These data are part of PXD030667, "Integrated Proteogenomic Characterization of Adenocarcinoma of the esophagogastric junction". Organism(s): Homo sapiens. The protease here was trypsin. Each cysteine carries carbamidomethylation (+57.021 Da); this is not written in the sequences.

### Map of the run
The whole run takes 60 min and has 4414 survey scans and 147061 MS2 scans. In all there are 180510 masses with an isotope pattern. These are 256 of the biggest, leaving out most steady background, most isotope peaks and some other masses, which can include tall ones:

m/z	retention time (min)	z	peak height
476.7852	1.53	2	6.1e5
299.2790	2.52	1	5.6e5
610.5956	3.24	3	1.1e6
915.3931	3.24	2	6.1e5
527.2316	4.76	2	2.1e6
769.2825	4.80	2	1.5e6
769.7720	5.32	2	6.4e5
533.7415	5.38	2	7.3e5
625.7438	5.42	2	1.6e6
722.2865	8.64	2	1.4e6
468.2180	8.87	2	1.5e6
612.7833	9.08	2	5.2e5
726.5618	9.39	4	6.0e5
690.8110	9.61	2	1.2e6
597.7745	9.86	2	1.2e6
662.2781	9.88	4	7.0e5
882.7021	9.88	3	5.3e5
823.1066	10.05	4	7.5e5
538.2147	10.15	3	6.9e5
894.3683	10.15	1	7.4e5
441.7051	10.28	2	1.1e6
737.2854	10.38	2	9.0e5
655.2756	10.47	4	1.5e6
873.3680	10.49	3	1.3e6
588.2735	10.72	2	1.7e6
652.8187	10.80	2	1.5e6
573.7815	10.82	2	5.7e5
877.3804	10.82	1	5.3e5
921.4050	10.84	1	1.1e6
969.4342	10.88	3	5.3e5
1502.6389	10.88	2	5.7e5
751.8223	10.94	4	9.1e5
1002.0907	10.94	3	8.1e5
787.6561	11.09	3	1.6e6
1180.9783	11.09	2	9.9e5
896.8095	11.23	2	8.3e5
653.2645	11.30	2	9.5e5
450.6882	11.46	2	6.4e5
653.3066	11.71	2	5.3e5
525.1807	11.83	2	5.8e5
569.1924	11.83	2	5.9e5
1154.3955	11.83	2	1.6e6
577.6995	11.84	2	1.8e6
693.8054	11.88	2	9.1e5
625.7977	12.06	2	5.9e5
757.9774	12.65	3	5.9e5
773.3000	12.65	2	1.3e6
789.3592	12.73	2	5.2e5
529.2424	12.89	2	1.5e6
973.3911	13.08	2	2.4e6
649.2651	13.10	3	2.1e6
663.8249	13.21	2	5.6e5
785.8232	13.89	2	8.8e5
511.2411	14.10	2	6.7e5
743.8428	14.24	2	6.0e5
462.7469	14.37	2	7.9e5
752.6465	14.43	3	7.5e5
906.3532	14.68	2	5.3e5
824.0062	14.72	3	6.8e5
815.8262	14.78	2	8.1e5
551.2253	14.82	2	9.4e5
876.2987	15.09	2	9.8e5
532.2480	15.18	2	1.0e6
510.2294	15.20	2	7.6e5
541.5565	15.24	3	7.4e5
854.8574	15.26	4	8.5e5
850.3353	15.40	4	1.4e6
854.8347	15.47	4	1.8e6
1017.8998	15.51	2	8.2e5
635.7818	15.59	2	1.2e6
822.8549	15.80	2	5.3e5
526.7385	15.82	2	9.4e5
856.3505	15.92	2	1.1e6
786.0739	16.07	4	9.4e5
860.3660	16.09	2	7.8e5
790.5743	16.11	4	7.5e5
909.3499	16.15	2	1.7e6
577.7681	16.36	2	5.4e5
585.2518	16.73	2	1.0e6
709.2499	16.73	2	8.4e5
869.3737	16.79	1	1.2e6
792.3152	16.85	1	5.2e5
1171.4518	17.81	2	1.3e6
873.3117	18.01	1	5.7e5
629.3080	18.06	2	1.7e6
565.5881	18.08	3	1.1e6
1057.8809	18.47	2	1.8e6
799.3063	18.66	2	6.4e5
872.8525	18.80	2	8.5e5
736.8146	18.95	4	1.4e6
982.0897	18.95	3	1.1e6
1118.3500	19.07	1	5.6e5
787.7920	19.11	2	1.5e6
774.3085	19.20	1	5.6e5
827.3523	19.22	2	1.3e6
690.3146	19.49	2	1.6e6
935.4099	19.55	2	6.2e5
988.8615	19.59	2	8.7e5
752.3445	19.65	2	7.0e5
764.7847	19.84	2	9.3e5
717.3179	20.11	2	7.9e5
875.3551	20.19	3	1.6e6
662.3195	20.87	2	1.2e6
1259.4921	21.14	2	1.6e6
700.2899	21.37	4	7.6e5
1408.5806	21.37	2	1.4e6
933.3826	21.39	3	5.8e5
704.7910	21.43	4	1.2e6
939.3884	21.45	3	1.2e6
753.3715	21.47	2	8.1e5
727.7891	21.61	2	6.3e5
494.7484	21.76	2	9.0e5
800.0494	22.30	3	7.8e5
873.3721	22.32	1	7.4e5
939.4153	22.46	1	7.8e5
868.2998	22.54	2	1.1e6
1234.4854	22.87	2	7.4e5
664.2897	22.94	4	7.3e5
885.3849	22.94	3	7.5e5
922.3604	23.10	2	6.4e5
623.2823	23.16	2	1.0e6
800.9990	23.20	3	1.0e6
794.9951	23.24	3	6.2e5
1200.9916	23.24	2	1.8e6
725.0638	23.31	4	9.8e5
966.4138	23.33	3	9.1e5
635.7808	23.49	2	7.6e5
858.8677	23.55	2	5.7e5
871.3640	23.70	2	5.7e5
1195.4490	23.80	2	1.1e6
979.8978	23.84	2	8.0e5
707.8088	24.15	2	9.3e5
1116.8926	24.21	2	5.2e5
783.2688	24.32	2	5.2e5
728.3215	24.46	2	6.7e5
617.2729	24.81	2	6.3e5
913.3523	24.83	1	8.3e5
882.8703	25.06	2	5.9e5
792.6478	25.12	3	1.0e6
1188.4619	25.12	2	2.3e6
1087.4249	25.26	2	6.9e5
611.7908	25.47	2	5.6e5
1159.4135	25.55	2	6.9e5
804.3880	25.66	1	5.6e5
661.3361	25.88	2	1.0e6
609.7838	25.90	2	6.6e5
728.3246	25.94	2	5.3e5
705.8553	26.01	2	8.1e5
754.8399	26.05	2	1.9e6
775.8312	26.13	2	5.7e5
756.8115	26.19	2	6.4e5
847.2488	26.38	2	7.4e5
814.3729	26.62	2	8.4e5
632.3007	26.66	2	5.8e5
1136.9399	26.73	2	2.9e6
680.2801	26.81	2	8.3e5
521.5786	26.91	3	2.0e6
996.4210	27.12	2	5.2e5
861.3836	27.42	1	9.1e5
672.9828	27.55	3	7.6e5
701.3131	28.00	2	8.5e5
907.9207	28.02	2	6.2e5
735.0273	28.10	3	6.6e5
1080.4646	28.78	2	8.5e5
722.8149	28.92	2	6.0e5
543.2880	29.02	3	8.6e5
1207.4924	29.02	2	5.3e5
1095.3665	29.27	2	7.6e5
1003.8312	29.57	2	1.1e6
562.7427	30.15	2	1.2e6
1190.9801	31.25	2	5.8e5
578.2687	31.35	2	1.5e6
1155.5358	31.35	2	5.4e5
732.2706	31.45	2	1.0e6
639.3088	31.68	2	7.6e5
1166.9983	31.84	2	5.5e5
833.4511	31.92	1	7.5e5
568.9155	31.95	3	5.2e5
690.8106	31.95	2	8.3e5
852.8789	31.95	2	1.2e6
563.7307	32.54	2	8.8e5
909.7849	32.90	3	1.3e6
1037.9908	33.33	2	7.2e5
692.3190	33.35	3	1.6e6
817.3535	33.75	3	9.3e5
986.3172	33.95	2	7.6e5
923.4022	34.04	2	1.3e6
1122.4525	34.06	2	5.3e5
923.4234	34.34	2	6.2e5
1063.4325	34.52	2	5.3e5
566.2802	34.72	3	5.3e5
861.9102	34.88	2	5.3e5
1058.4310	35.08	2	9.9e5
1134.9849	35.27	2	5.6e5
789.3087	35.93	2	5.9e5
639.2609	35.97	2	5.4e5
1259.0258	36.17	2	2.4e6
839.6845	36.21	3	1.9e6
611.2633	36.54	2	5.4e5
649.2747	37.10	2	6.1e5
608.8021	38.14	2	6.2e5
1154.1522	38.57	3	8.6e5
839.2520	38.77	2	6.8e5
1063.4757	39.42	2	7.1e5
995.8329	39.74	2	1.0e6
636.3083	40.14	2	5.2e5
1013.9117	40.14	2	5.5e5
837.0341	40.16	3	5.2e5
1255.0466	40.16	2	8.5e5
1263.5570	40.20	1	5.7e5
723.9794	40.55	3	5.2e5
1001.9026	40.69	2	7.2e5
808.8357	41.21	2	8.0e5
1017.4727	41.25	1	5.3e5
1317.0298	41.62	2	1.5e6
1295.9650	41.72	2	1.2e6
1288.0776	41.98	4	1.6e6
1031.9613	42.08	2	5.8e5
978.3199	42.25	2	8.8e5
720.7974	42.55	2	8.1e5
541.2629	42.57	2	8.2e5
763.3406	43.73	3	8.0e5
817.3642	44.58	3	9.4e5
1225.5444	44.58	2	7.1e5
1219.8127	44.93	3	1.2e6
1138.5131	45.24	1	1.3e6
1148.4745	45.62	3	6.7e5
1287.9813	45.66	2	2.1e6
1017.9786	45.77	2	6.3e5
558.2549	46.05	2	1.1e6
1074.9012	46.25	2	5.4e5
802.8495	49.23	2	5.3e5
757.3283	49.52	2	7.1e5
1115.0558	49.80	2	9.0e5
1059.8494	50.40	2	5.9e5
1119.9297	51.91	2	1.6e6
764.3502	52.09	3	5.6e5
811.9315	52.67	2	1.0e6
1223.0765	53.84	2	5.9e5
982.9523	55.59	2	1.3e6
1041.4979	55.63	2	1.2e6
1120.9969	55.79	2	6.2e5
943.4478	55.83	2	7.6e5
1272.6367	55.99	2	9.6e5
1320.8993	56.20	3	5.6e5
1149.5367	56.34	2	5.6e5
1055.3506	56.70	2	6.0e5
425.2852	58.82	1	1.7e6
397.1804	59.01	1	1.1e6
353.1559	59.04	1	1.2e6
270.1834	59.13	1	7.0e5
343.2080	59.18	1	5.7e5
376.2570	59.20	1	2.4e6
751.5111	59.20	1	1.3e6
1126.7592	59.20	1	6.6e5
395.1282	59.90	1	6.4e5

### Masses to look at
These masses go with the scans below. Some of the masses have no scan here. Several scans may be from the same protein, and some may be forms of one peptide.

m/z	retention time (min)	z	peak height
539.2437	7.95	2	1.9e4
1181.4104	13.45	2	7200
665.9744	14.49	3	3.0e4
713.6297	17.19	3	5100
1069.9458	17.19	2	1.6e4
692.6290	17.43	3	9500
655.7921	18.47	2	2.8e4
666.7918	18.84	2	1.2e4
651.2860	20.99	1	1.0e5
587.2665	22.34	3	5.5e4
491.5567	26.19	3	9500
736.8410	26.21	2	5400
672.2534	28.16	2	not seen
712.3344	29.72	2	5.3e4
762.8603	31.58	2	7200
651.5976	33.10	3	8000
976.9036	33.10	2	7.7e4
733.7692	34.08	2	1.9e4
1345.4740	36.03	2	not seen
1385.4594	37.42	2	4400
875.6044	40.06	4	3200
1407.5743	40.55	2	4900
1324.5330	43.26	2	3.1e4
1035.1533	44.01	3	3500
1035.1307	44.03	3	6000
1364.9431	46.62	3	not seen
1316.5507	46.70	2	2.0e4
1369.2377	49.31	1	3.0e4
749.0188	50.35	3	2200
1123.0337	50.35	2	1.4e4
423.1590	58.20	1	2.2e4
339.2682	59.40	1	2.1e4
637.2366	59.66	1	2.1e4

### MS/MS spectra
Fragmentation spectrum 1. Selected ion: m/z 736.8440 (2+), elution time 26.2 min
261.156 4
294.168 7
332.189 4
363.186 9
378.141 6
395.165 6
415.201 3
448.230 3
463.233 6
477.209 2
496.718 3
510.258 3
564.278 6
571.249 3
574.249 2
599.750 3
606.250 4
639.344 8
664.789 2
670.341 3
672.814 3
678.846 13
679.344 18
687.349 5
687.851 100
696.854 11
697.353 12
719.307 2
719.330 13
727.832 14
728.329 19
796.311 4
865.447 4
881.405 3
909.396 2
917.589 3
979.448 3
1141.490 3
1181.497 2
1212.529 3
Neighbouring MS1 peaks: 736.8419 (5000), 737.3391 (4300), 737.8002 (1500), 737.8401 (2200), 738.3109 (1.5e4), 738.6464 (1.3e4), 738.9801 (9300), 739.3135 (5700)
Sequence: RHS[Phospho]FTSLTMANK, 0.98
Marked peaks:
261.156 → y2
294.168 → b2
332.189 → y3
363.186 → b3-H3PO4
463.233 → y4
496.718 → b8-H2O²⁺
510.258 → b4-H3PO4
564.278 → y5
571.249 → b9²⁺
687.851 → prec-H3PO4²⁺
727.832 → prec-H2O²⁺
728.329 → prec-NH3²⁺
796.311 → b6
865.447 → y8
881.405 → a7
909.396 → b7
1141.490 → b9
1212.529 → b10

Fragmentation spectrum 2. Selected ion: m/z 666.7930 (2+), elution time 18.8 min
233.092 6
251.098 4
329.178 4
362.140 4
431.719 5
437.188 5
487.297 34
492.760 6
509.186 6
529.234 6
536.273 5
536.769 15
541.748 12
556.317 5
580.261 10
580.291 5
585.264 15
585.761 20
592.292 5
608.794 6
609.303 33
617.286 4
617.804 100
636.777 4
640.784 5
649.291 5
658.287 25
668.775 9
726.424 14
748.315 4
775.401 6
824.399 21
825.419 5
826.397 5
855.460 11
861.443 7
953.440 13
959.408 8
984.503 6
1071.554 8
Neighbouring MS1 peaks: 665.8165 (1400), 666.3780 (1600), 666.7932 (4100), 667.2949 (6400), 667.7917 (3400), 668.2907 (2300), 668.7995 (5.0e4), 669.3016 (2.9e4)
Sequence: YSEEGLS[Phospho]PSKR, 0.99
Marked peaks:
233.092 → b2-H2O
251.098 → b2
487.297 → y4
492.760 → y9-H3PO4²⁺
509.186 → b4
536.273 → y10-H3PO4²⁺
541.748 → y9²⁺
556.317 → y5-H3PO4
585.264 → y10²⁺
585.761 → y10²⁺ M+1
617.804 → prec-H3PO4²⁺
658.287 → prec-NH3²⁺
726.424 → y7-H3PO4
748.315 → b7-H3PO4
824.399 → y7
855.460 → y8-H3PO4
953.440 → y8
984.503 → y9-H3PO4

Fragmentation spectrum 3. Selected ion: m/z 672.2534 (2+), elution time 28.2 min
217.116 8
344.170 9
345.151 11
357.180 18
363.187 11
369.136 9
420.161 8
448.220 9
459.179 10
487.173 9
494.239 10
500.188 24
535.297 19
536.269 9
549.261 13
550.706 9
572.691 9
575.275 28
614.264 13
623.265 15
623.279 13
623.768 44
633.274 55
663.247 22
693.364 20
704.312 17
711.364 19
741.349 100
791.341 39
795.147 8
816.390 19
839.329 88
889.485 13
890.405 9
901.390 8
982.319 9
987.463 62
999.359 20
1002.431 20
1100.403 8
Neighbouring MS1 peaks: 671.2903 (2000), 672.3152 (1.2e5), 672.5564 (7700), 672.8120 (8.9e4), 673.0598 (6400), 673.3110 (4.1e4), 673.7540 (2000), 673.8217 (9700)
Sequence: GWTCPS[Phospho]PDSTR, 0.90
Marked peaks:
345.151 → b3
420.161 → y7²⁺
487.173 → b4-H2O
500.188 → y8²⁺
550.706 → y9²⁺
575.275 → y5
623.265 → prec-H3PO4²⁺
663.247 → prec-H2O²⁺
741.349 → y7-H3PO4
839.329 → y7
901.390 → y8-H3PO4
982.319 → y8-NH3
999.359 → y8
1002.431 → y9-H3PO4
1100.403 → y9

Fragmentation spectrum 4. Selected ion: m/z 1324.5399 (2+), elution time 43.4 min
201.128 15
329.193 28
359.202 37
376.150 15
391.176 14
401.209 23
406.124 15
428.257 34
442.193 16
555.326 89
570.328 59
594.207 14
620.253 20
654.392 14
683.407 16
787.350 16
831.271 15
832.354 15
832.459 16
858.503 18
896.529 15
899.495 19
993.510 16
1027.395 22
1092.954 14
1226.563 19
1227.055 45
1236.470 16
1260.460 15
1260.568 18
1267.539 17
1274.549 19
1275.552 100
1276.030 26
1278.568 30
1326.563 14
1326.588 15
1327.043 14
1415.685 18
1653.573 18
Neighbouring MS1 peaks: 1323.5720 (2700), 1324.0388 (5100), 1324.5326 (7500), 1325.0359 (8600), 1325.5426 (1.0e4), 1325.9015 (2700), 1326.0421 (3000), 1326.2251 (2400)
Sequence: IM[Oxidation]EETSGMEEEEEEES[Phospho]IAAVPGR, 0.45; or IM[Oxidation]EETS[Phospho]GMEEEEEEESIAAVPGR, 0.10
Marked peaks (best match):
329.193 → y3
406.124 → int(M[Oxidation]EE)
428.257 → y4
570.328 → y6
620.253 → b5
683.407 → y7
1275.552 → prec-H3PO4²⁺

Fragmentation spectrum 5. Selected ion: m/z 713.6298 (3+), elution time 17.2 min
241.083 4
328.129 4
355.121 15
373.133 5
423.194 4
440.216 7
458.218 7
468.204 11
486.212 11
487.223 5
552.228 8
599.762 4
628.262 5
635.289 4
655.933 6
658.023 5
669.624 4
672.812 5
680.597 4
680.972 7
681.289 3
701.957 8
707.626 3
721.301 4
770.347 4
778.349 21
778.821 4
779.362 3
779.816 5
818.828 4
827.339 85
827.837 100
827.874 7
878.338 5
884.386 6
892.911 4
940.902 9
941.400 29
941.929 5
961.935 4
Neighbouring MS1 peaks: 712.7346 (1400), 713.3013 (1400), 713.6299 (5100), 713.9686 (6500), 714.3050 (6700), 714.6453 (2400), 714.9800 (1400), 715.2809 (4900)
Sequence: EENLPDENEEQKQS[Phospho]NQK, 0.90
Marked peaks:
241.083 → b2-H2O
355.121 → b3-H2O
373.133 → b3
440.216 → int(NLPD)
468.204 → b4-H2O
486.212 → b4
599.762 → y9²⁺
680.972 → prec-H3PO4³⁺
707.626 → prec-H2O³⁺
721.301 → y11²⁺
778.349 → y13-H3PO4²⁺
778.821 → y12²⁺
818.828 → y13-NH3²⁺
827.339 → b7
940.902 → y15²⁺
941.400 → b8

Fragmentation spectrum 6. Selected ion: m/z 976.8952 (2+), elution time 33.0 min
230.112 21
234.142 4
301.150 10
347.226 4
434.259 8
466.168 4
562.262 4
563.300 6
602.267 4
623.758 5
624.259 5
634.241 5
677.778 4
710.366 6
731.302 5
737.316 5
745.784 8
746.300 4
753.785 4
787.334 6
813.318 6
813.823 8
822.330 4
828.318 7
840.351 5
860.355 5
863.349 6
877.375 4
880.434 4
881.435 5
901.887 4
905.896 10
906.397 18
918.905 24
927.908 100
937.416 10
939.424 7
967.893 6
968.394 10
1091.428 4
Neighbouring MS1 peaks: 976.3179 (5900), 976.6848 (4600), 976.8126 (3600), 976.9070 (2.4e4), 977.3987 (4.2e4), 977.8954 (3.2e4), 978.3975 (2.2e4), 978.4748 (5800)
Sequence: GLCRDEEDTS[Phospho]FESLSK, 0.65; or GLCRDEEDT[Phospho]SFESLSK, 0.30
Marked peaks (best match):
234.142 → y2
347.226 → y3
434.259 → y4
563.300 → y5
602.267 → b5
710.366 → y6
731.302 → b6
860.355 → b7
880.434 → y8-H3PO4
927.908 → prec-H3PO4²⁺
967.893 → prec-H2O²⁺
968.394 → prec-H2O²⁺ M+1

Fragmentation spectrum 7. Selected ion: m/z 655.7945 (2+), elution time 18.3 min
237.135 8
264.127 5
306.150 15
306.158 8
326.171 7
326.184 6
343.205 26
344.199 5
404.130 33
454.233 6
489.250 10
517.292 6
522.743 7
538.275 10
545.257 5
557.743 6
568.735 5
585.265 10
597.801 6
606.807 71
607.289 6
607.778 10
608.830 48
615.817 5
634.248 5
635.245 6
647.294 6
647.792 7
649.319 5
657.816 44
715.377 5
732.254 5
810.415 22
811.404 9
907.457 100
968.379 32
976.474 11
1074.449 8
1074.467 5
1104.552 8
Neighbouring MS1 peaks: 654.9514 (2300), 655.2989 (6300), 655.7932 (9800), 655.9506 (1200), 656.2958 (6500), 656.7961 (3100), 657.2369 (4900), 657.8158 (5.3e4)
Sequence: HVS[Phospho]PPPSADPAR, 0.99
Marked peaks:
237.135 → b2
306.158 → b3-H3PO4
326.184 → y3-NH3
343.205 → y3
404.130 → b3
454.233 → y9²⁺
538.275 → y11-H3PO4²⁺
568.735 → b11²⁺
606.807 → prec-H3PO4²⁺
647.294 → prec-NH3²⁺
647.792 → prec-NH3²⁺ M+1
810.415 → y8
907.457 → y9
968.379 → b9
976.474 → y10-H3PO4
1074.467 → y10

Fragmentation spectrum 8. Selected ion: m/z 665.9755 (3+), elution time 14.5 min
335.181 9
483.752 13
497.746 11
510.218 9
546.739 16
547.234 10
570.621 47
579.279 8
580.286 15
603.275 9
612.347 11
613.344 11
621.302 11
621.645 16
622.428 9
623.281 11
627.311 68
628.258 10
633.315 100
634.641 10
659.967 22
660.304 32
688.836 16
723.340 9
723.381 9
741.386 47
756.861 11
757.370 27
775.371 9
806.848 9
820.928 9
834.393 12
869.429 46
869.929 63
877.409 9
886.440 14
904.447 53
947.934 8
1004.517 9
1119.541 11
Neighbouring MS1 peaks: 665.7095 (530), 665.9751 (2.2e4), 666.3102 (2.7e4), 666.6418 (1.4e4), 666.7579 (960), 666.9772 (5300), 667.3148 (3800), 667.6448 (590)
Sequence: TS[Phospho]SKHKEDVYENLHTK, 0.45; or TSS[Phospho]KHKEDVYENLHTK, 0.30; or T[Phospho]SSKHKEDVYENLHTK, 0.10
Marked peaks (best match):
497.746 → b9-H3PO4²⁺
546.739 → b9²⁺
579.279 → b10-H3PO4²⁺
612.347 → y5
633.315 → prec-H3PO4³⁺
659.967 → prec-H2O³⁺
660.304 → prec-NH3³⁺
723.381 → y6-H2O
741.386 → y6
756.861 → y12²⁺
757.370 → b13-H3PO4²⁺
820.928 → y13²⁺
886.440 → y7-H2O
904.447 → y7
947.934 → y15²⁺

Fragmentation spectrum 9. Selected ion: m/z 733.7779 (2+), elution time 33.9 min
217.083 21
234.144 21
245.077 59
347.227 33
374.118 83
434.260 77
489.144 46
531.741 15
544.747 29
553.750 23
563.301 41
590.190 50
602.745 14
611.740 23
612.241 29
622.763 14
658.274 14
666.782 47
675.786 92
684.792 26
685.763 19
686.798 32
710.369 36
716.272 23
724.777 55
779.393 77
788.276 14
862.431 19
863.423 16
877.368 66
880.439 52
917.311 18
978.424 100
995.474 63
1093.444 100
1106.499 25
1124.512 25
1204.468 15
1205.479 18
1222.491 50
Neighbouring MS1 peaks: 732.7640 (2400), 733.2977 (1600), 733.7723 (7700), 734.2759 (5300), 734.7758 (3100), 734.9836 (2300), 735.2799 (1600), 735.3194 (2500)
Sequence: DEEDTS[Phospho]FESLSK, 0.99
Marked peaks:
217.083 → a2
234.144 → y2
245.077 → b2
347.227 → y3
374.118 → b3
434.260 → y4
489.144 → b4
563.301 → y5
590.190 → b5
602.745 → y10-H2O²⁺
611.740 → y10²⁺
612.241 → y10²⁺ M+1
684.792 → prec-H3PO4²⁺
710.369 → y6
724.777 → prec-H2O²⁺
779.393 → y7-H3PO4
877.368 → y7
880.439 → y8-H3PO4
978.424 → y8
995.474 → y9-H3PO4
1093.444 → y9
1124.512 → y10-H3PO4
1204.468 → y10-H2O
1205.479 → y10-H2O M+1
1222.491 → y10

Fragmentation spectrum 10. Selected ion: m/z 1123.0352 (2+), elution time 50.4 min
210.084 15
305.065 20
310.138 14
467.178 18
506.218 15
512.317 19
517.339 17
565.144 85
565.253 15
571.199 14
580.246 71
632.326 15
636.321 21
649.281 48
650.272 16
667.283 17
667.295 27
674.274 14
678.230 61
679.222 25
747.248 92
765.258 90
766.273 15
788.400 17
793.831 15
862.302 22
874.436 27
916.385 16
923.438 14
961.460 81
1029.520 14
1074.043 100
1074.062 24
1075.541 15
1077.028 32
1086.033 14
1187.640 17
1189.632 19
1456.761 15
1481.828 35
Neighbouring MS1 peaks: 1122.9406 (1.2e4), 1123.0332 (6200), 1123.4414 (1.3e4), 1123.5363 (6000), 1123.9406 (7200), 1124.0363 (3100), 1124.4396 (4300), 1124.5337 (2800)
Sequence: HS[Phospho]MEISPPVLISSSNPTAAAR, 0.90
Marked peaks:
305.065 → b2
467.178 → b4-H3PO4
565.144 → b4
580.246 → b5-H3PO4
667.283 → b6-H3PO4
678.230 → b5
747.248 → b6-H2O
765.258 → b6
862.302 → b7
874.436 → y9
961.460 → y10
1074.043 → prec-H3PO4²⁺
1187.640 → y12

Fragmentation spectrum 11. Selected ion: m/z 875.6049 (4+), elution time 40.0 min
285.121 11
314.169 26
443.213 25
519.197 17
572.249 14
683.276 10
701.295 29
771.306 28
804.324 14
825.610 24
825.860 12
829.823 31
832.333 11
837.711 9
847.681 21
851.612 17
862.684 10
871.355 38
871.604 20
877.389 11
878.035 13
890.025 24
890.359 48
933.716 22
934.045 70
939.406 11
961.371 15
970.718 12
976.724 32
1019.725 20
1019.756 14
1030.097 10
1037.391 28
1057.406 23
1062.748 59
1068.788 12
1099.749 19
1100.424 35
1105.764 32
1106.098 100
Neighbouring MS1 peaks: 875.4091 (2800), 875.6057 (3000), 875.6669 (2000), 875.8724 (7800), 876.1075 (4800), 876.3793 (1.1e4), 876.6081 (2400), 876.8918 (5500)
Sequence: ALEEEEMEQVGQAEHLEEEHDPS[Phospho]PEEQDR, 0.90
Marked peaks:
314.169 → b3
443.213 → b4
519.197 → y8²⁺
572.249 → b5
683.276 → b6-H2O
701.295 → b6
771.306 → y19³⁺
804.324 → y20³⁺
832.333 → b7
871.355 → prec-NH3⁴⁺
871.604 → prec-NH3⁴⁺ M+1
890.025 → y22³⁺
890.359 → y22³⁺ M+1
933.716 → y23³⁺
934.045 → y23³⁺ M+1
939.406 → y8-H3PO4
961.371 → b8
976.724 → y24³⁺
1019.725 → y25³⁺
1037.391 → y8
1062.748 → y26³⁺
1105.764 → y27³⁺
1106.098 → y27³⁺ M+1

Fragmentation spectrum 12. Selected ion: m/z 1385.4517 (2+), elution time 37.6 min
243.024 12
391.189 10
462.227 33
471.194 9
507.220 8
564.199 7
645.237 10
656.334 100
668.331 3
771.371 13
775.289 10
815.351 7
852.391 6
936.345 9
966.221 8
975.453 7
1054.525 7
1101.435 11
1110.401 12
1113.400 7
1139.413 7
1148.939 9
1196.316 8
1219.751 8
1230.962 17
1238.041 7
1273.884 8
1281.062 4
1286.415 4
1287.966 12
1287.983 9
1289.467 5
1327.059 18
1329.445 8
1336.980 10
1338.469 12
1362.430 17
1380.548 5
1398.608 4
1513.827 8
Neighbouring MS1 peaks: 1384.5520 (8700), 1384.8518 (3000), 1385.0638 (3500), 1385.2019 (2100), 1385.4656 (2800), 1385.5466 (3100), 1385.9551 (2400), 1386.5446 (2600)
Sequence: NYAGEEEEEGS[Phospho]GS[Phospho]S[Phospho]EGFDPPATDR, 0.40; or NY[Phospho]AGEEEEEGS[Phospho]GSS[Phospho]EGFDPPATDR, 0.05; or NY[Phospho]AGEEEEEGSGS[Phospho]S[Phospho]EGFDPPATDR, 0.05
Marked peaks (best match):
391.189 → y3
462.227 → y4
656.334 → y6
771.371 → y7
775.289 → b7-H2O
975.453 → y9

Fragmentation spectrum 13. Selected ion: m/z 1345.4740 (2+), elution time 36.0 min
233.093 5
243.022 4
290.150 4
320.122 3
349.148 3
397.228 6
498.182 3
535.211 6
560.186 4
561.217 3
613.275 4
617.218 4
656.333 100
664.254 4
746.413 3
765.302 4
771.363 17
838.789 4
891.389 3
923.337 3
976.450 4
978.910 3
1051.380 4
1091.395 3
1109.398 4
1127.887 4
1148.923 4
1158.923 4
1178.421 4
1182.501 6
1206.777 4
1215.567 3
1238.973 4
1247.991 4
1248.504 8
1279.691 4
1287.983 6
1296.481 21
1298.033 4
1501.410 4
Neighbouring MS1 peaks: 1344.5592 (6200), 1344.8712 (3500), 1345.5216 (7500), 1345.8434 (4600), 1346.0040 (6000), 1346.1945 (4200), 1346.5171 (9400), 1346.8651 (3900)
Sequence: NYAGEEEEEGS[Phospho]GSS[Phospho]EGFDPPATDR, 0.35; or NYAGEEEEEGSGS[Phospho]S[Phospho]EGFDPPATDR, 0.35; or NYAGEEEEEGS[Phospho]GS[Phospho]SEGFDPPATDR, 0.20
Marked peaks (best match):
320.122 → int(GFD)
349.148 → b3
535.211 → b5
656.333 → y6
664.254 → b6
771.363 → y7
1051.380 → b9
1296.481 → prec-H3PO4²⁺

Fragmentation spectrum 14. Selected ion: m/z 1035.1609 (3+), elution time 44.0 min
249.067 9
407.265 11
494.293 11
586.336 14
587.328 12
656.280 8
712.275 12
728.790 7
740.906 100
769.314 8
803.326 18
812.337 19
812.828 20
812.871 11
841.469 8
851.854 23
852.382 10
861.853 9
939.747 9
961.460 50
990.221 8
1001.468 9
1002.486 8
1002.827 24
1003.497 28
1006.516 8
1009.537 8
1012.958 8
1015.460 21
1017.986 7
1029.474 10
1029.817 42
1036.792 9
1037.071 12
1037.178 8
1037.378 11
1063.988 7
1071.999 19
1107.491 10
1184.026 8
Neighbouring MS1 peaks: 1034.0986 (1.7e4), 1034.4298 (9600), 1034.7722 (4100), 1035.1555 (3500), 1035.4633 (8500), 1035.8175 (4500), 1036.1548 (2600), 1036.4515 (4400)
Sequence: S[Phospho]SQASQNRHSMEISPPVLISSSNPTAAAR, 0.35; or SS[Phospho]QASQNRHSMEISPPVLISSSNPTAAAR, 0.10; or SSQAS[Phospho]QNRHSMEISPPVLISSSNPTAAAR, 0.05
Marked peaks (best match):
407.265 → int(PPVL)
586.336 → y6
712.275 → b12²⁺
740.906 → y15²⁺
803.326 → b14-H2O²⁺
812.337 → b14²⁺
851.854 → b15-H2O²⁺
961.460 → y10
1002.486 → prec-H3PO4³⁺
1002.827 → prec-H3PO4³⁺ M+1
1015.460 → b18²⁺
1029.474 → prec-NH3³⁺
1071.999 → b19²⁺

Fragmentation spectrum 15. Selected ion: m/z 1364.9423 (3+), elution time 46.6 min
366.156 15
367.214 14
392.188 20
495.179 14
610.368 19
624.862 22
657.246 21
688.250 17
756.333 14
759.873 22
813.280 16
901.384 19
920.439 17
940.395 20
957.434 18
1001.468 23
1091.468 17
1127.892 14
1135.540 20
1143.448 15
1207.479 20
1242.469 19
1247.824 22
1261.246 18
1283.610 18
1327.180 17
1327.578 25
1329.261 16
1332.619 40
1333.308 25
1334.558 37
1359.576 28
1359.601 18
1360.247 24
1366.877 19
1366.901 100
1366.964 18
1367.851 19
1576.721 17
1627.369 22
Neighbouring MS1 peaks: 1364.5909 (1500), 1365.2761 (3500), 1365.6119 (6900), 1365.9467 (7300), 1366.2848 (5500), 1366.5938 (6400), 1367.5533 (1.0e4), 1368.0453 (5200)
Sequence: unassigned

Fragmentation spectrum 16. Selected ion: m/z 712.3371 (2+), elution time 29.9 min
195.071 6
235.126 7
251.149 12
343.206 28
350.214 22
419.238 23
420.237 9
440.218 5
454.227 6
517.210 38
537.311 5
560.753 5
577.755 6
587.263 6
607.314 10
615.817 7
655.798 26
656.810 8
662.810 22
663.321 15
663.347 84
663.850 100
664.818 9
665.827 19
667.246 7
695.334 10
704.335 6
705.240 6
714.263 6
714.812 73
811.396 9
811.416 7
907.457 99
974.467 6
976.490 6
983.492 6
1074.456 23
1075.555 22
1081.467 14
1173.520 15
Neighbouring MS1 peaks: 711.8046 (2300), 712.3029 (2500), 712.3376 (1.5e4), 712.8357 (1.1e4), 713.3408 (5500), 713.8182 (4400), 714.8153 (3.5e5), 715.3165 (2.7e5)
Compared with scan 7, this peptide measures about 113.09 Da heavier. The peaks in common include that scan's y3, y9, y9²⁺ and y10. Shifted by that mass: that scan's b2 to 350.214 (b3 here), b3 to 517.210 (b4 here), b9 to 1081.467 (b10 here).
Sequence: LHVS[Phospho]PPPSADPAR, 0.90
Marked peaks:
251.149 → b2
343.206 → y3
350.214 → b3
419.238 → b4-H3PO4
440.218 → y4-H2O
454.227 → y9²⁺
517.210 → b4
587.263 → y11²⁺
655.798 → y12²⁺
663.347 → prec-H3PO4²⁺
663.850 → prec-H3PO4²⁺ M+1
695.334 → y7-H2O
907.457 → y9
976.490 → y10-H3PO4
983.492 → b10-H3PO4
1074.456 → y10
1075.555 → y11-H3PO4
1081.467 → b10
1173.520 → y11

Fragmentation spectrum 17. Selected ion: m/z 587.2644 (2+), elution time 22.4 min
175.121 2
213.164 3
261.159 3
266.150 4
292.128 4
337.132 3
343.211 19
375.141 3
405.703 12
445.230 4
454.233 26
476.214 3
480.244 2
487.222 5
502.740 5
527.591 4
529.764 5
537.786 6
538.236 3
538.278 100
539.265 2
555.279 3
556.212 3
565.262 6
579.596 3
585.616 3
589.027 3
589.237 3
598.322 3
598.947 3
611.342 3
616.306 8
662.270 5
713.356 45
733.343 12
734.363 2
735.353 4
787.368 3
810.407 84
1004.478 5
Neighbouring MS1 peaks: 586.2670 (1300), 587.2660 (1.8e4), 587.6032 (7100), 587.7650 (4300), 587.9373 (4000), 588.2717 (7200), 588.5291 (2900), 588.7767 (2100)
Compared with scan 7, this peptide measures about 137.06 Da lighter. Shared peaks include scan 7's y3, y8 and y9²⁺.
Sequence: VS[Phospho]PPPSADPAR, 0.99
Marked peaks:
175.121 → y1
266.150 → b3-H3PO4
343.211 → y3
405.703 → y8²⁺
445.230 → y9-H2O²⁺
454.233 → y9²⁺
538.278 → prec-H3PO4²⁺
565.262 → int(PPPSAD)
616.306 → y6
713.356 → y7
733.343 → b8-H3PO4
810.407 → y8

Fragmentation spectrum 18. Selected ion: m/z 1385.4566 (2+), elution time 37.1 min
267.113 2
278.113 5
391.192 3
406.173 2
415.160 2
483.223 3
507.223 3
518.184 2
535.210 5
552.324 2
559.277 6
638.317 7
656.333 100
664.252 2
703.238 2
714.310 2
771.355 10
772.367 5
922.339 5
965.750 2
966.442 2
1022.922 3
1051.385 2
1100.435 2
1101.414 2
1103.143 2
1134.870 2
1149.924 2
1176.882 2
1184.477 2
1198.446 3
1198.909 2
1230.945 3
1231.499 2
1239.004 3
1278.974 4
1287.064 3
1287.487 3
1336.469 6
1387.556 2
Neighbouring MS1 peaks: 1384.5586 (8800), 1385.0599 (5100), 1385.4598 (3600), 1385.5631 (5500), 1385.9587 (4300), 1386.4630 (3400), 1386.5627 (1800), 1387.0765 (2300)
Sequence: NYAGEEEEEGS[Phospho]GS[Phospho]S[Phospho]EGFDPPATDR, 0.80
Marked peaks:
278.113 → b2
391.192 → y3
406.173 → b4
518.184 → b5-NH3
535.210 → b5
559.277 → y5
638.317 → y6-H2O
656.333 → y6
664.252 → b6
771.355 → y7
922.339 → b8
1051.385 → b9
1336.469 → prec-H3PO4²⁺

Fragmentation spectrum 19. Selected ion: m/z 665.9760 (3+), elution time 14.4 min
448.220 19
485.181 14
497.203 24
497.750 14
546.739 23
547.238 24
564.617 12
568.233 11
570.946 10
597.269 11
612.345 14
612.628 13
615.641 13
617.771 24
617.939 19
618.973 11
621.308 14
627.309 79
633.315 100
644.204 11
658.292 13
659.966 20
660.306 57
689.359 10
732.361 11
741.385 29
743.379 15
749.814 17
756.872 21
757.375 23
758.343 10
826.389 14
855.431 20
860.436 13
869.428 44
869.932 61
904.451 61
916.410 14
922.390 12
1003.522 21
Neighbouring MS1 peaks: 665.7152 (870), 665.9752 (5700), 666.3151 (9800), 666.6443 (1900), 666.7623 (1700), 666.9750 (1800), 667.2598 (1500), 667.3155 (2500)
Sequence: TSS[Phospho]KHKEDVYENLHTK, 0.75; or TS[Phospho]SKHKEDVYENLHTK, 0.15; or T[Phospho]SSKHKEDVYENLHTK, 0.05
Marked peaks (best match):
448.220 → b8-H3PO4²⁺
497.203 → b8²⁺
497.750 → b9-H3PO4²⁺
546.739 → b9²⁺
547.238 → b9²⁺ M+1
612.345 → y5
633.315 → prec-H3PO4³⁺
659.966 → prec-H2O³⁺
660.306 → prec-NH3³⁺
741.385 → y6
749.814 → b12²⁺
756.872 → y12²⁺
757.375 → b13-H3PO4²⁺
855.431 → y14-H3PO4²⁺
904.451 → y7
916.410 → b15-H2O²⁺
1003.522 → y8

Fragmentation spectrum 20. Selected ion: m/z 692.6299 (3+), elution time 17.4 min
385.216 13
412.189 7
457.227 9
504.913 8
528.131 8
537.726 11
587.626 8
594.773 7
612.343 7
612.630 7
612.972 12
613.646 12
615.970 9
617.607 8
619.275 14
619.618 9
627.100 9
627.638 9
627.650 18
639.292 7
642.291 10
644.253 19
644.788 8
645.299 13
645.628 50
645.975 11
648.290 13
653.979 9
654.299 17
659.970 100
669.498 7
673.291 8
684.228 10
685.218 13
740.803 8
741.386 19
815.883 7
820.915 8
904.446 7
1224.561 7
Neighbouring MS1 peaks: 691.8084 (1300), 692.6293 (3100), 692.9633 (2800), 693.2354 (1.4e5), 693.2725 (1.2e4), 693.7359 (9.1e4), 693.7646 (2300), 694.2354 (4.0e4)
Sequence: TS[Phospho]S[Phospho]KHKEDVYENLHTK, 0.35; or T[Phospho]SS[Phospho]KHKEDVYENLHTK, 0.30; or T[Phospho]S[Phospho]SKHKEDVYENLHTK, 0.25
Marked peaks (best match):
385.216 → y3
537.726 → b9-H3PO4²⁺
612.343 → y5
659.970 → prec-H3PO4³⁺
740.803 → b12-H3PO4²⁺
741.386 → y6
820.915 → y13²⁺
904.446 → y7

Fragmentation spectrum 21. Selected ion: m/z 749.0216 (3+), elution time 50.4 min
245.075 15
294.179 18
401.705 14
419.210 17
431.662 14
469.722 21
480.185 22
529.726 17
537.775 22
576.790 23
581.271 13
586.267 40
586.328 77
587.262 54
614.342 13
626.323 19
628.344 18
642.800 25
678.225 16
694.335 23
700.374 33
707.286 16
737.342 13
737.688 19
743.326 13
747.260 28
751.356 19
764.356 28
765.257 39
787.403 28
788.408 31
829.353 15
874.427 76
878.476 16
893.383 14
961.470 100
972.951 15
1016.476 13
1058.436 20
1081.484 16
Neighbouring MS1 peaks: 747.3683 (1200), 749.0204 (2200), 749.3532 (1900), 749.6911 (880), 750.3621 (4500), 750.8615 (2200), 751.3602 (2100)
Same neutral mass as scan 10, at another charge and at about the same time. Recurring here: that scan's b5, b6, y9 and y10.
Sequence: HS[Phospho]MEISPPVLISSSNPTAAAR, 0.85; or HSMEIS[Phospho]PPVLISSSNPTAAAR, 0.10
Marked peaks (best match):
294.179 → int(PPV)
431.662 → b7²⁺
480.185 → b8²⁺
529.726 → b9²⁺
537.775 → y11²⁺
586.267 → b10²⁺
586.328 → y6
642.800 → b11²⁺
678.225 → b5
700.374 → y7
747.260 → b6-H2O
764.356 → b14-H2O²⁺
765.257 → b6
787.403 → y8
874.427 → y9
961.470 → y10
1058.436 → b9

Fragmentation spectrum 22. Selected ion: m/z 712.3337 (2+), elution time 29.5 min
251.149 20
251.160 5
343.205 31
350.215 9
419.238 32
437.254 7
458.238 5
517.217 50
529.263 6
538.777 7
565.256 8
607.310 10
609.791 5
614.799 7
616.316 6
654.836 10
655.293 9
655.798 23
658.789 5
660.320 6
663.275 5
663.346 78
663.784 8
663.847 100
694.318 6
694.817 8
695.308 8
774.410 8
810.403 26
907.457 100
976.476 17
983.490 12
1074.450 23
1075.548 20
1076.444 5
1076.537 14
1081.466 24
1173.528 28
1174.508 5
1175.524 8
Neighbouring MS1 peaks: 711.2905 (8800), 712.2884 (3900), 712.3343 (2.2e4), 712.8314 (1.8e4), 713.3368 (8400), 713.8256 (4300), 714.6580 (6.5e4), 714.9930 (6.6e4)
Same precursor as scan 16 and at about the same time. The peaks in common include scan 16's b3, b4, b10, y3, y9, y10, y11 and y12²⁺.
Sequence: LHVS[Phospho]PPPSADPAR, 0.99
Marked peaks:
251.149 → b2
343.205 → y3
350.215 → b3
419.238 → b4-H3PO4
458.238 → y4
517.217 → b4
529.263 → y5
565.256 → int(PPPSAD)
616.316 → y6
655.798 → y12²⁺
663.346 → prec-H3PO4²⁺
663.847 → prec-H3PO4²⁺ M+1
810.403 → y8
907.457 → y9
976.476 → y10-H3PO4
983.490 → b10-H3PO4
1074.450 → y10
1075.548 → y11-H3PO4
1081.466 → b10
1173.528 → y11

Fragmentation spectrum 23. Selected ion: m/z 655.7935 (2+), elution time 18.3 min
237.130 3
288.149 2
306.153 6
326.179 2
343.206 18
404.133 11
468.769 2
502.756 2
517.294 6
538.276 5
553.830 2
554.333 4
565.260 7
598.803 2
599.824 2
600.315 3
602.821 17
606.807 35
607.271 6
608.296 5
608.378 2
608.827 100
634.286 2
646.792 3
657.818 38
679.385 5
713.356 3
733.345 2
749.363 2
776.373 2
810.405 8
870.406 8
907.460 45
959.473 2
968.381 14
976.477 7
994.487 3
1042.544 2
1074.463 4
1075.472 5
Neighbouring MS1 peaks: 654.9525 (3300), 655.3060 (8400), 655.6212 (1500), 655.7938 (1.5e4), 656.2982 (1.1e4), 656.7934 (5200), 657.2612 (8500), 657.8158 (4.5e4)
The same precursor as scan 7 and at about the same time. The peaks in common include that scan's b2, b3, b9, y3, y8, y9 and y10.
Sequence: HVS[Phospho]PPPSADPAR, 0.99
Marked peaks:
237.130 → b2
306.153 → b3-H3PO4
326.179 → y3-NH3
343.206 → y3
404.133 → b3
538.276 → y11-H3PO4²⁺
565.260 → int(PPPSAD)
606.807 → prec-H3PO4²⁺
646.792 → prec-H2O²⁺
713.356 → y7
810.405 → y8
870.406 → b9-H3PO4
907.460 → y9
968.381 → b9
976.477 → y10-H3PO4
1074.463 → y10
1075.472 → y10 M+1

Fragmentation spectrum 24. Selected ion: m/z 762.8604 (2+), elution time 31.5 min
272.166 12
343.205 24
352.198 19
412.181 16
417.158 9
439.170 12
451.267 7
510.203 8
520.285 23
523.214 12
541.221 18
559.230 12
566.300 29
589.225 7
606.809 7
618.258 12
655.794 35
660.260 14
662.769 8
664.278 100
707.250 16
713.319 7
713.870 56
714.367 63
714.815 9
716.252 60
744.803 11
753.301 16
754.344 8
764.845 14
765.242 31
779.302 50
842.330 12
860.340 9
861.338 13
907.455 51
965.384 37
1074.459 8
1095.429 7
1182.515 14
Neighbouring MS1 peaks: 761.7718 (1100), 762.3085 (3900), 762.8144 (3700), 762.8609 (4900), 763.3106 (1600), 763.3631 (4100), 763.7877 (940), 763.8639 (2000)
Against scan 16, this peptide measures about 101.05 Da heavier. Recurring here: scan 16's y3, y9, y10 and y12²⁺. Shifted by that mass: that scan's b2 to 352.198 (b3 here), b3 to 451.267 (b4 here), b4 to 618.258 (b5 here), b10 to 1182.515 (b11 here).
Sequence: TLHVS[Phospho]PPPSADPAR, 0.80
Marked peaks:
343.205 → y3
352.198 → b3
451.267 → b4
520.285 → b5-H3PO4
606.809 → y12-H3PO4²⁺
618.258 → b5
655.794 → y12²⁺
713.870 → prec-H3PO4²⁺
714.367 → prec-H3PO4²⁺ M+1
754.344 → prec-NH3²⁺
907.455 → y9
1074.459 → y10
1182.515 → b11

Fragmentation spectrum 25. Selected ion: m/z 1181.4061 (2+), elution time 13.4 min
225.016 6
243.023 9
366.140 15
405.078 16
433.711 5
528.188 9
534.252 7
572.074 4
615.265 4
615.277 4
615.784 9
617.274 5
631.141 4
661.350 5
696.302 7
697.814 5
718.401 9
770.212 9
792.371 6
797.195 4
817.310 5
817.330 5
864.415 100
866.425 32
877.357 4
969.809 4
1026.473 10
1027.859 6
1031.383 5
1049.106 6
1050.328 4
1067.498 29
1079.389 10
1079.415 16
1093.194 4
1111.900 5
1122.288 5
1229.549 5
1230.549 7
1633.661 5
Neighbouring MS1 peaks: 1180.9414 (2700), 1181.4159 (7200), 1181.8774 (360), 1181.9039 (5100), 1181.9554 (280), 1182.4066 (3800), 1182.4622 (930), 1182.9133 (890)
Sequence: no peptide assigned

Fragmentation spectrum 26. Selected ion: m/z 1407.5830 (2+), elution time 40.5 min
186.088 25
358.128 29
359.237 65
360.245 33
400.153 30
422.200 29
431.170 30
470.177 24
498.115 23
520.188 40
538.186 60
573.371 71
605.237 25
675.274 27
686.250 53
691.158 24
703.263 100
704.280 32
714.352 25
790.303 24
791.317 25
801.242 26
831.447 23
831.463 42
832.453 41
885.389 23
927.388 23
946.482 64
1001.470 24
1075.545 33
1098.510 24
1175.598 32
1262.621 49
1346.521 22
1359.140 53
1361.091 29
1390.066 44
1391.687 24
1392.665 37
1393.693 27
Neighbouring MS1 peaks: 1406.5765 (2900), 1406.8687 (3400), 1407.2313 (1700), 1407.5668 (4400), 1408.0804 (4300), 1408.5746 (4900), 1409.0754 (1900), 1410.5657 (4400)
Sequence: S[Phospho]SSNESFSSNQSTESTQDEETLALR, 0.35; or SSSNES[Phospho]FSSNQSTESTQDEETLALR, 0.10; or SSSNESFSSNQS[Phospho]TESTQDEETLALR, 0.10; or SSS[Phospho]NESFSSNQSTESTQDEETLALR, 0.10
Marked peaks (best match):
359.237 → y3
573.371 → y5
801.242 → b7-H2O
831.463 → y7
946.482 → y8
1175.598 → y10
1262.621 → y11
1391.687 → y12

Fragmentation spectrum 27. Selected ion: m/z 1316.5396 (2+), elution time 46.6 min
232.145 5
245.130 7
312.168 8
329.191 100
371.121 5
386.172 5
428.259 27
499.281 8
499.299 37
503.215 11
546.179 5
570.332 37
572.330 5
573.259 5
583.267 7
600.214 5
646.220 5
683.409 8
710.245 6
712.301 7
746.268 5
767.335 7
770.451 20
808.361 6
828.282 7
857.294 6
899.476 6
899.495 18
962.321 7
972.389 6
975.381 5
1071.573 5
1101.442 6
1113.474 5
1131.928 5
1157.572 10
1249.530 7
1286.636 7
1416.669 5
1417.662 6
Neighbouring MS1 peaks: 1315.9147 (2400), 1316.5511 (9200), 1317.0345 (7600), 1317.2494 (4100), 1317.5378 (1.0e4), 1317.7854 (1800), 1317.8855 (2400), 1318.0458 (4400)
Sequence: IMEETS[Phospho]GMEEEEEEESIAAVPGR, 0.60; or IMEET[Phospho]SGMEEEEEEESIAAVPGR, 0.35
Marked peaks (best match):
245.130 → b2
312.168 → y3-NH3
329.191 → y3
428.259 → y4
499.299 → y5
503.215 → b4
570.332 → y6
683.409 → y7
770.451 → y8
828.282 → b7
899.495 → y9
1157.572 → y11
1286.636 → y12

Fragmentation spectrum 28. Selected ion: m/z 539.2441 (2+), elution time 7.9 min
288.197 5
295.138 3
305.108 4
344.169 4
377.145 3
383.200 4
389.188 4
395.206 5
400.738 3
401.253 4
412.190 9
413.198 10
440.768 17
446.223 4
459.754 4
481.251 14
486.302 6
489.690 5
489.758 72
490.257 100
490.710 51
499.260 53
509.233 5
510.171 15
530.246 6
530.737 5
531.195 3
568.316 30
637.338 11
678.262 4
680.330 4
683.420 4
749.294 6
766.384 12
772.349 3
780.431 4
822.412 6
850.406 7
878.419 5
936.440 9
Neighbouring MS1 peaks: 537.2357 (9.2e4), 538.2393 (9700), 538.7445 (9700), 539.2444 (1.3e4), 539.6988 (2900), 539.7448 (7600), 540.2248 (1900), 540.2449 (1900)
Sequence: GRES[Phospho]PAAGPR, 0.99
Marked peaks:
383.200 → y4-NH3
412.190 → b4-H3PO4
490.257 → prec-H3PO4²⁺
510.171 → b4
530.246 → prec-H2O²⁺
530.737 → prec-NH3²⁺
568.316 → y6
637.338 → y7-H3PO4
678.262 → b6
749.294 → b7
766.384 → y8-H3PO4

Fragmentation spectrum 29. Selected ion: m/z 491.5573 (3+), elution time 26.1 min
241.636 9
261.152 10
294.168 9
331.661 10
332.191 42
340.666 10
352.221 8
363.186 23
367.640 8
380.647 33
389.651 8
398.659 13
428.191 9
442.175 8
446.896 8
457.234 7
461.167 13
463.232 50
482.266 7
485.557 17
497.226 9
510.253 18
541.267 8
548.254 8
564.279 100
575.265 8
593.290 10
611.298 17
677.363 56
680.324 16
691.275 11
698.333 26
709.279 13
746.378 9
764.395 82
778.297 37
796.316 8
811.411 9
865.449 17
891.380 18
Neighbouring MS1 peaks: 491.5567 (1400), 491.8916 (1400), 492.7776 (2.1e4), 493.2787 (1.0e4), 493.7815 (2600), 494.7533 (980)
The same neutral mass as scan 1, in a different charge state and at about the same time. Recurring here: that scan's b2, b6, y2, y3, y4, y5 and y8.
Sequence: RHS[Phospho]FTSLTMANK, 0.99
Marked peaks:
261.152 → y2
294.168 → b2
332.191 → y3
363.186 → b3-H3PO4
389.651 → b6-H2O²⁺
398.659 → b6²⁺
461.167 → b3
463.232 → y4
485.557 → prec-H2O³⁺
510.253 → b4-H3PO4
541.267 → y10-H3PO4²⁺
564.279 → y5
611.298 → b5-H3PO4
677.363 → y6
691.275 → b5-H2O
698.333 → b6-H3PO4
709.279 → b5
746.378 → y7-H2O
764.395 → y7
778.297 → b6-H2O
796.316 → b6
811.411 → b7-H3PO4
865.449 → y8
891.380 → b7-H2O

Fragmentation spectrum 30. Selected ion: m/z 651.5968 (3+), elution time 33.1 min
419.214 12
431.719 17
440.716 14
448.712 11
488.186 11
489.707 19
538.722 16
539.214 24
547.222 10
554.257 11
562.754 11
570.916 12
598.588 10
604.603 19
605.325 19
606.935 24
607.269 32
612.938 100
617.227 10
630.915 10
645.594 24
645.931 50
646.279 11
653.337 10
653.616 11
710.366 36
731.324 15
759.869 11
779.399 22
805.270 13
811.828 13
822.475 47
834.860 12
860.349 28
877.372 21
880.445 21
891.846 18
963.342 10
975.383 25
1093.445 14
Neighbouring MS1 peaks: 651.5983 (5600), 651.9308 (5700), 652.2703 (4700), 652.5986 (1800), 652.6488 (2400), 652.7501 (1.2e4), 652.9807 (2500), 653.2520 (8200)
Compared with scan 9, this peptide measures about 486.23 Da heavier. Recurring here: scan 9's y6, y7 and y9. Moved by the same mass: scan 9's b3 to 860.349 (b7 here), b4 to 975.383 (b8 here).
Sequence: GLCRDEEDTS[Phospho]FESLSK, 0.70; or GLCRDEEDTSFES[Phospho]LSK, 0.15; or GLCRDEEDTSFESLS[Phospho]K, 0.05
Marked peaks (best match):
440.716 → y8-H3PO4²⁺
488.186 → b8²⁺
489.707 → y8²⁺
538.722 → b9²⁺
547.222 → y9²⁺
562.754 → y10-H3PO4²⁺
645.594 → prec-H2O³⁺
645.931 → prec-NH3³⁺
710.366 → y6
731.324 → b6
779.399 → y7-H3PO4
811.828 → y13²⁺
860.349 → b7
877.372 → y7
880.445 → y8-H3PO4
891.846 → y14²⁺
975.383 → b8
1093.445 → y9

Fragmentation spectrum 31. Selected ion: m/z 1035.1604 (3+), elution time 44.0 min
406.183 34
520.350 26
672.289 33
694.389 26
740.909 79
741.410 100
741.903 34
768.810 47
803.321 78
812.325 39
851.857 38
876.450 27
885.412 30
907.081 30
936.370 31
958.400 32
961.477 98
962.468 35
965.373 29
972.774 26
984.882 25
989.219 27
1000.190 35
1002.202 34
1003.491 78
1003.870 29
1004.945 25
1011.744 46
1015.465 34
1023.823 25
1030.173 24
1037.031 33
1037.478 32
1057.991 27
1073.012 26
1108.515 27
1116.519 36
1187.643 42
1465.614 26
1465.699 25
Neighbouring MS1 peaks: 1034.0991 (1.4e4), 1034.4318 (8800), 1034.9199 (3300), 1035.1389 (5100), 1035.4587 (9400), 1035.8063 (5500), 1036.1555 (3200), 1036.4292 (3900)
Sequence: S[Phospho]SQASQNRHSMEISPPVLISSSNPTAAAR, 0.30; or SSQASQNRHSMEIS[Phospho]PPVLISSSNPTAAAR, 0.15; or SS[Phospho]QASQNRHSMEISPPVLISSSNPTAAAR, 0.05; or SSQAS[Phospho]QNRHSMEISPPVLISSSNPTAAAR, 0.05
Marked peaks (best match):
520.350 → int(PPVLI)
740.909 → y15²⁺
741.410 → y15²⁺ M+1
768.810 → b13²⁺
803.321 → b14-H2O²⁺
812.325 → b14²⁺
851.857 → b15-H2O²⁺
961.477 → y10
1015.465 → b18²⁺
1187.643 → y12

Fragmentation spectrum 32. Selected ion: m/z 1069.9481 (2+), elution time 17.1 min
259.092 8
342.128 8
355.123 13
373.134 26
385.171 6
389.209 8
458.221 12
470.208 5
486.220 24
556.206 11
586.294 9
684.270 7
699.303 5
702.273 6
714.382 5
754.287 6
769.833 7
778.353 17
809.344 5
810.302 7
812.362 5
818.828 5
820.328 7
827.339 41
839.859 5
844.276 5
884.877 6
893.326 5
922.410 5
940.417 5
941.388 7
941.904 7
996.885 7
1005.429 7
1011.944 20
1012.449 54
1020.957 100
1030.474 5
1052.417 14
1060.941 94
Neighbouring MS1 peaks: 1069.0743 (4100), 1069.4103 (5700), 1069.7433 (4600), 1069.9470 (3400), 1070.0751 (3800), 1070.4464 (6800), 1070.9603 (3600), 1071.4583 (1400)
Same neutral mass as scan 5, at another charge and at about the same time. The peaks in common include scan 5's b3, b4, b7 and b8.
Sequence: EENLPDENEEQKQS[Phospho]NQK, 0.99
Marked peaks:
259.092 → b2
342.128 → int(PDE)
355.123 → b3-H2O
373.134 → b3
389.209 → y3
458.221 → a4
486.220 → b4
556.206 → y4
586.294 → y5-H3PO4
684.270 → y5
714.382 → y6-H3PO4
778.353 → y13-H3PO4²⁺
809.344 → b7-H2O
810.302 → b7-NH3
812.362 → y6
818.828 → y13-NH3²⁺
827.339 → b7
922.410 → y7-H2O
940.417 → y7
941.388 → b8
996.885 → b16²⁺
1005.429 → y16²⁺
1020.957 → prec-H3PO4²⁺
1052.417 → b9-H2O
1060.941 → prec-H2O²⁺

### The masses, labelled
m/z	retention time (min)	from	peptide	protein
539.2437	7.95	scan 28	GRES[Phospho]PAAGPR	BAZ2A
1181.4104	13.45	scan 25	not assigned	-
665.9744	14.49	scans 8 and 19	TSS[Phospho]KHKEDVYENLHTK (site uncertain)	PTPN6
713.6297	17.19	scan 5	EENLPDENEEQKQS[Phospho]NQK	GOLIM4
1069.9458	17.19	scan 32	EENLPDENEEQKQS[Phospho]NQK	GOLIM4
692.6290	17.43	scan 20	TS[Phospho]S[Phospho]KHKEDVYENLHTK (site uncertain)	PTPN6
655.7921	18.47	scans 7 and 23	HVS[Phospho]PPPSADPAR	PDLIM4
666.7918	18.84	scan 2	YSEEGLS[Phospho]PSKR	BAZ2A
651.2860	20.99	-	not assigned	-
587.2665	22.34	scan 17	VS[Phospho]PPPSADPAR	PDLIM4
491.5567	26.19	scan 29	RHS[Phospho]FTSLTMANK	SH3RF1
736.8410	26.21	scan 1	RHS[Phospho]FTSLTMANK	SH3RF1
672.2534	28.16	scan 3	GWTCPS[Phospho]PDSTR	BAZ2A
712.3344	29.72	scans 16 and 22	LHVS[Phospho]PPPSADPAR	PDLIM4
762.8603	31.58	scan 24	TLHVS[Phospho]PPPSADPAR (uncertain)	PDLIM4, if the peptide is right
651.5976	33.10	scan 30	GLCRDEEDTS[Phospho]FESLSK (site uncertain)	TANK
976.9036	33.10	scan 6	GLCRDEEDTS[Phospho]FESLSK (site uncertain)	TANK
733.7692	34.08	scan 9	DEEDTS[Phospho]FESLSK	TANK
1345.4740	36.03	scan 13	NYAGEEEEEGS[Phospho]GSS[Phospho]EGFDPPATDR (site uncertain)	YBX3
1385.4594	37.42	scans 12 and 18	NYAGEEEEEGS[Phospho]GS[Phospho]S[Phospho]EGFDPPATDR (uncertain)	YBX3, if the peptide is right
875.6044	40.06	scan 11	ALEEEEMEQVGQAEHLEEEHDPS[Phospho]PEEQDR	GOLIM4
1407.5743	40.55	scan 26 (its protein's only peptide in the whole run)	S[Phospho]SSNESFSSNQSTESTQDEETLALR (only a guess)	KIAA0513, if the peptide is right (rests on one peptide)
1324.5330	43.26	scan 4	IM[Oxidation]EETSGMEEEEEEES[Phospho]IAAVPGR (only a guess)	BAZ2A, if the peptide is right
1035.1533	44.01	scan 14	S[Phospho]SQASQNRHSMEISPPVLISSSNPTAAAR (only a guess)	SH3RF1, if the peptide is right
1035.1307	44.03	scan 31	S[Phospho]SQASQNRHSMEISPPVLISSSNPTAAAR (only a guess)	SH3RF1, if the peptide is right
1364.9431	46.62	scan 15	not assigned	-
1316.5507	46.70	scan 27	IMEETS[Phospho]GMEEEEEEESIAAVPGR (site uncertain)	BAZ2A
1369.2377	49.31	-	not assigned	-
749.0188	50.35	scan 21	HS[Phospho]MEISPPVLISSSNPTAAAR (site uncertain)	SH3RF1
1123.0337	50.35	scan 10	HS[Phospho]MEISPPVLISSSNPTAAAR	SH3RF1
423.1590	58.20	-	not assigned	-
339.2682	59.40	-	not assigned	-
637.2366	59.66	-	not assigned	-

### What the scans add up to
- Scans 1, 10, 21 and 29: 2 peptides of E3 ubiquitin-protein ligase SH3RF1 (SH3RF1, Q7Z6J0). These scans cover residues 302-313 and 322-342 of its 888 residues. Scans 14 and 31 may belong here too.
- Scans 2, 3, 27 and 28: 4 peptides of Bromodomain adjacent to zinc finger domain protein 2A (BAZ2A, Q9UIF9). These scans cover residues 1046-1068, 1537-1547 and 1767-1787 of its 1905 residues. Scan 4 may belong here too.
- Scans 5, 11 and 32: 2 peptides of Golgi integral membrane protein 4 (GOLIM4, O00461). These scans cover residues 342-370 and 570-586 of its 696 residues.
- Scans 6, 9 and 30: 2 peptides of TRAF family member-associated NF-kappa-B activator (TANK, Q92844). These scans cover residues 216-231 of its 425 residues.
- Scans 7, 16, 17, 22 and 23: 3 peptides of PDZ and LIM domain protein 4 (PDLIM4, P50479). These scans cover residues 162-174 of its 330 residues. Scan 24 may belong here too.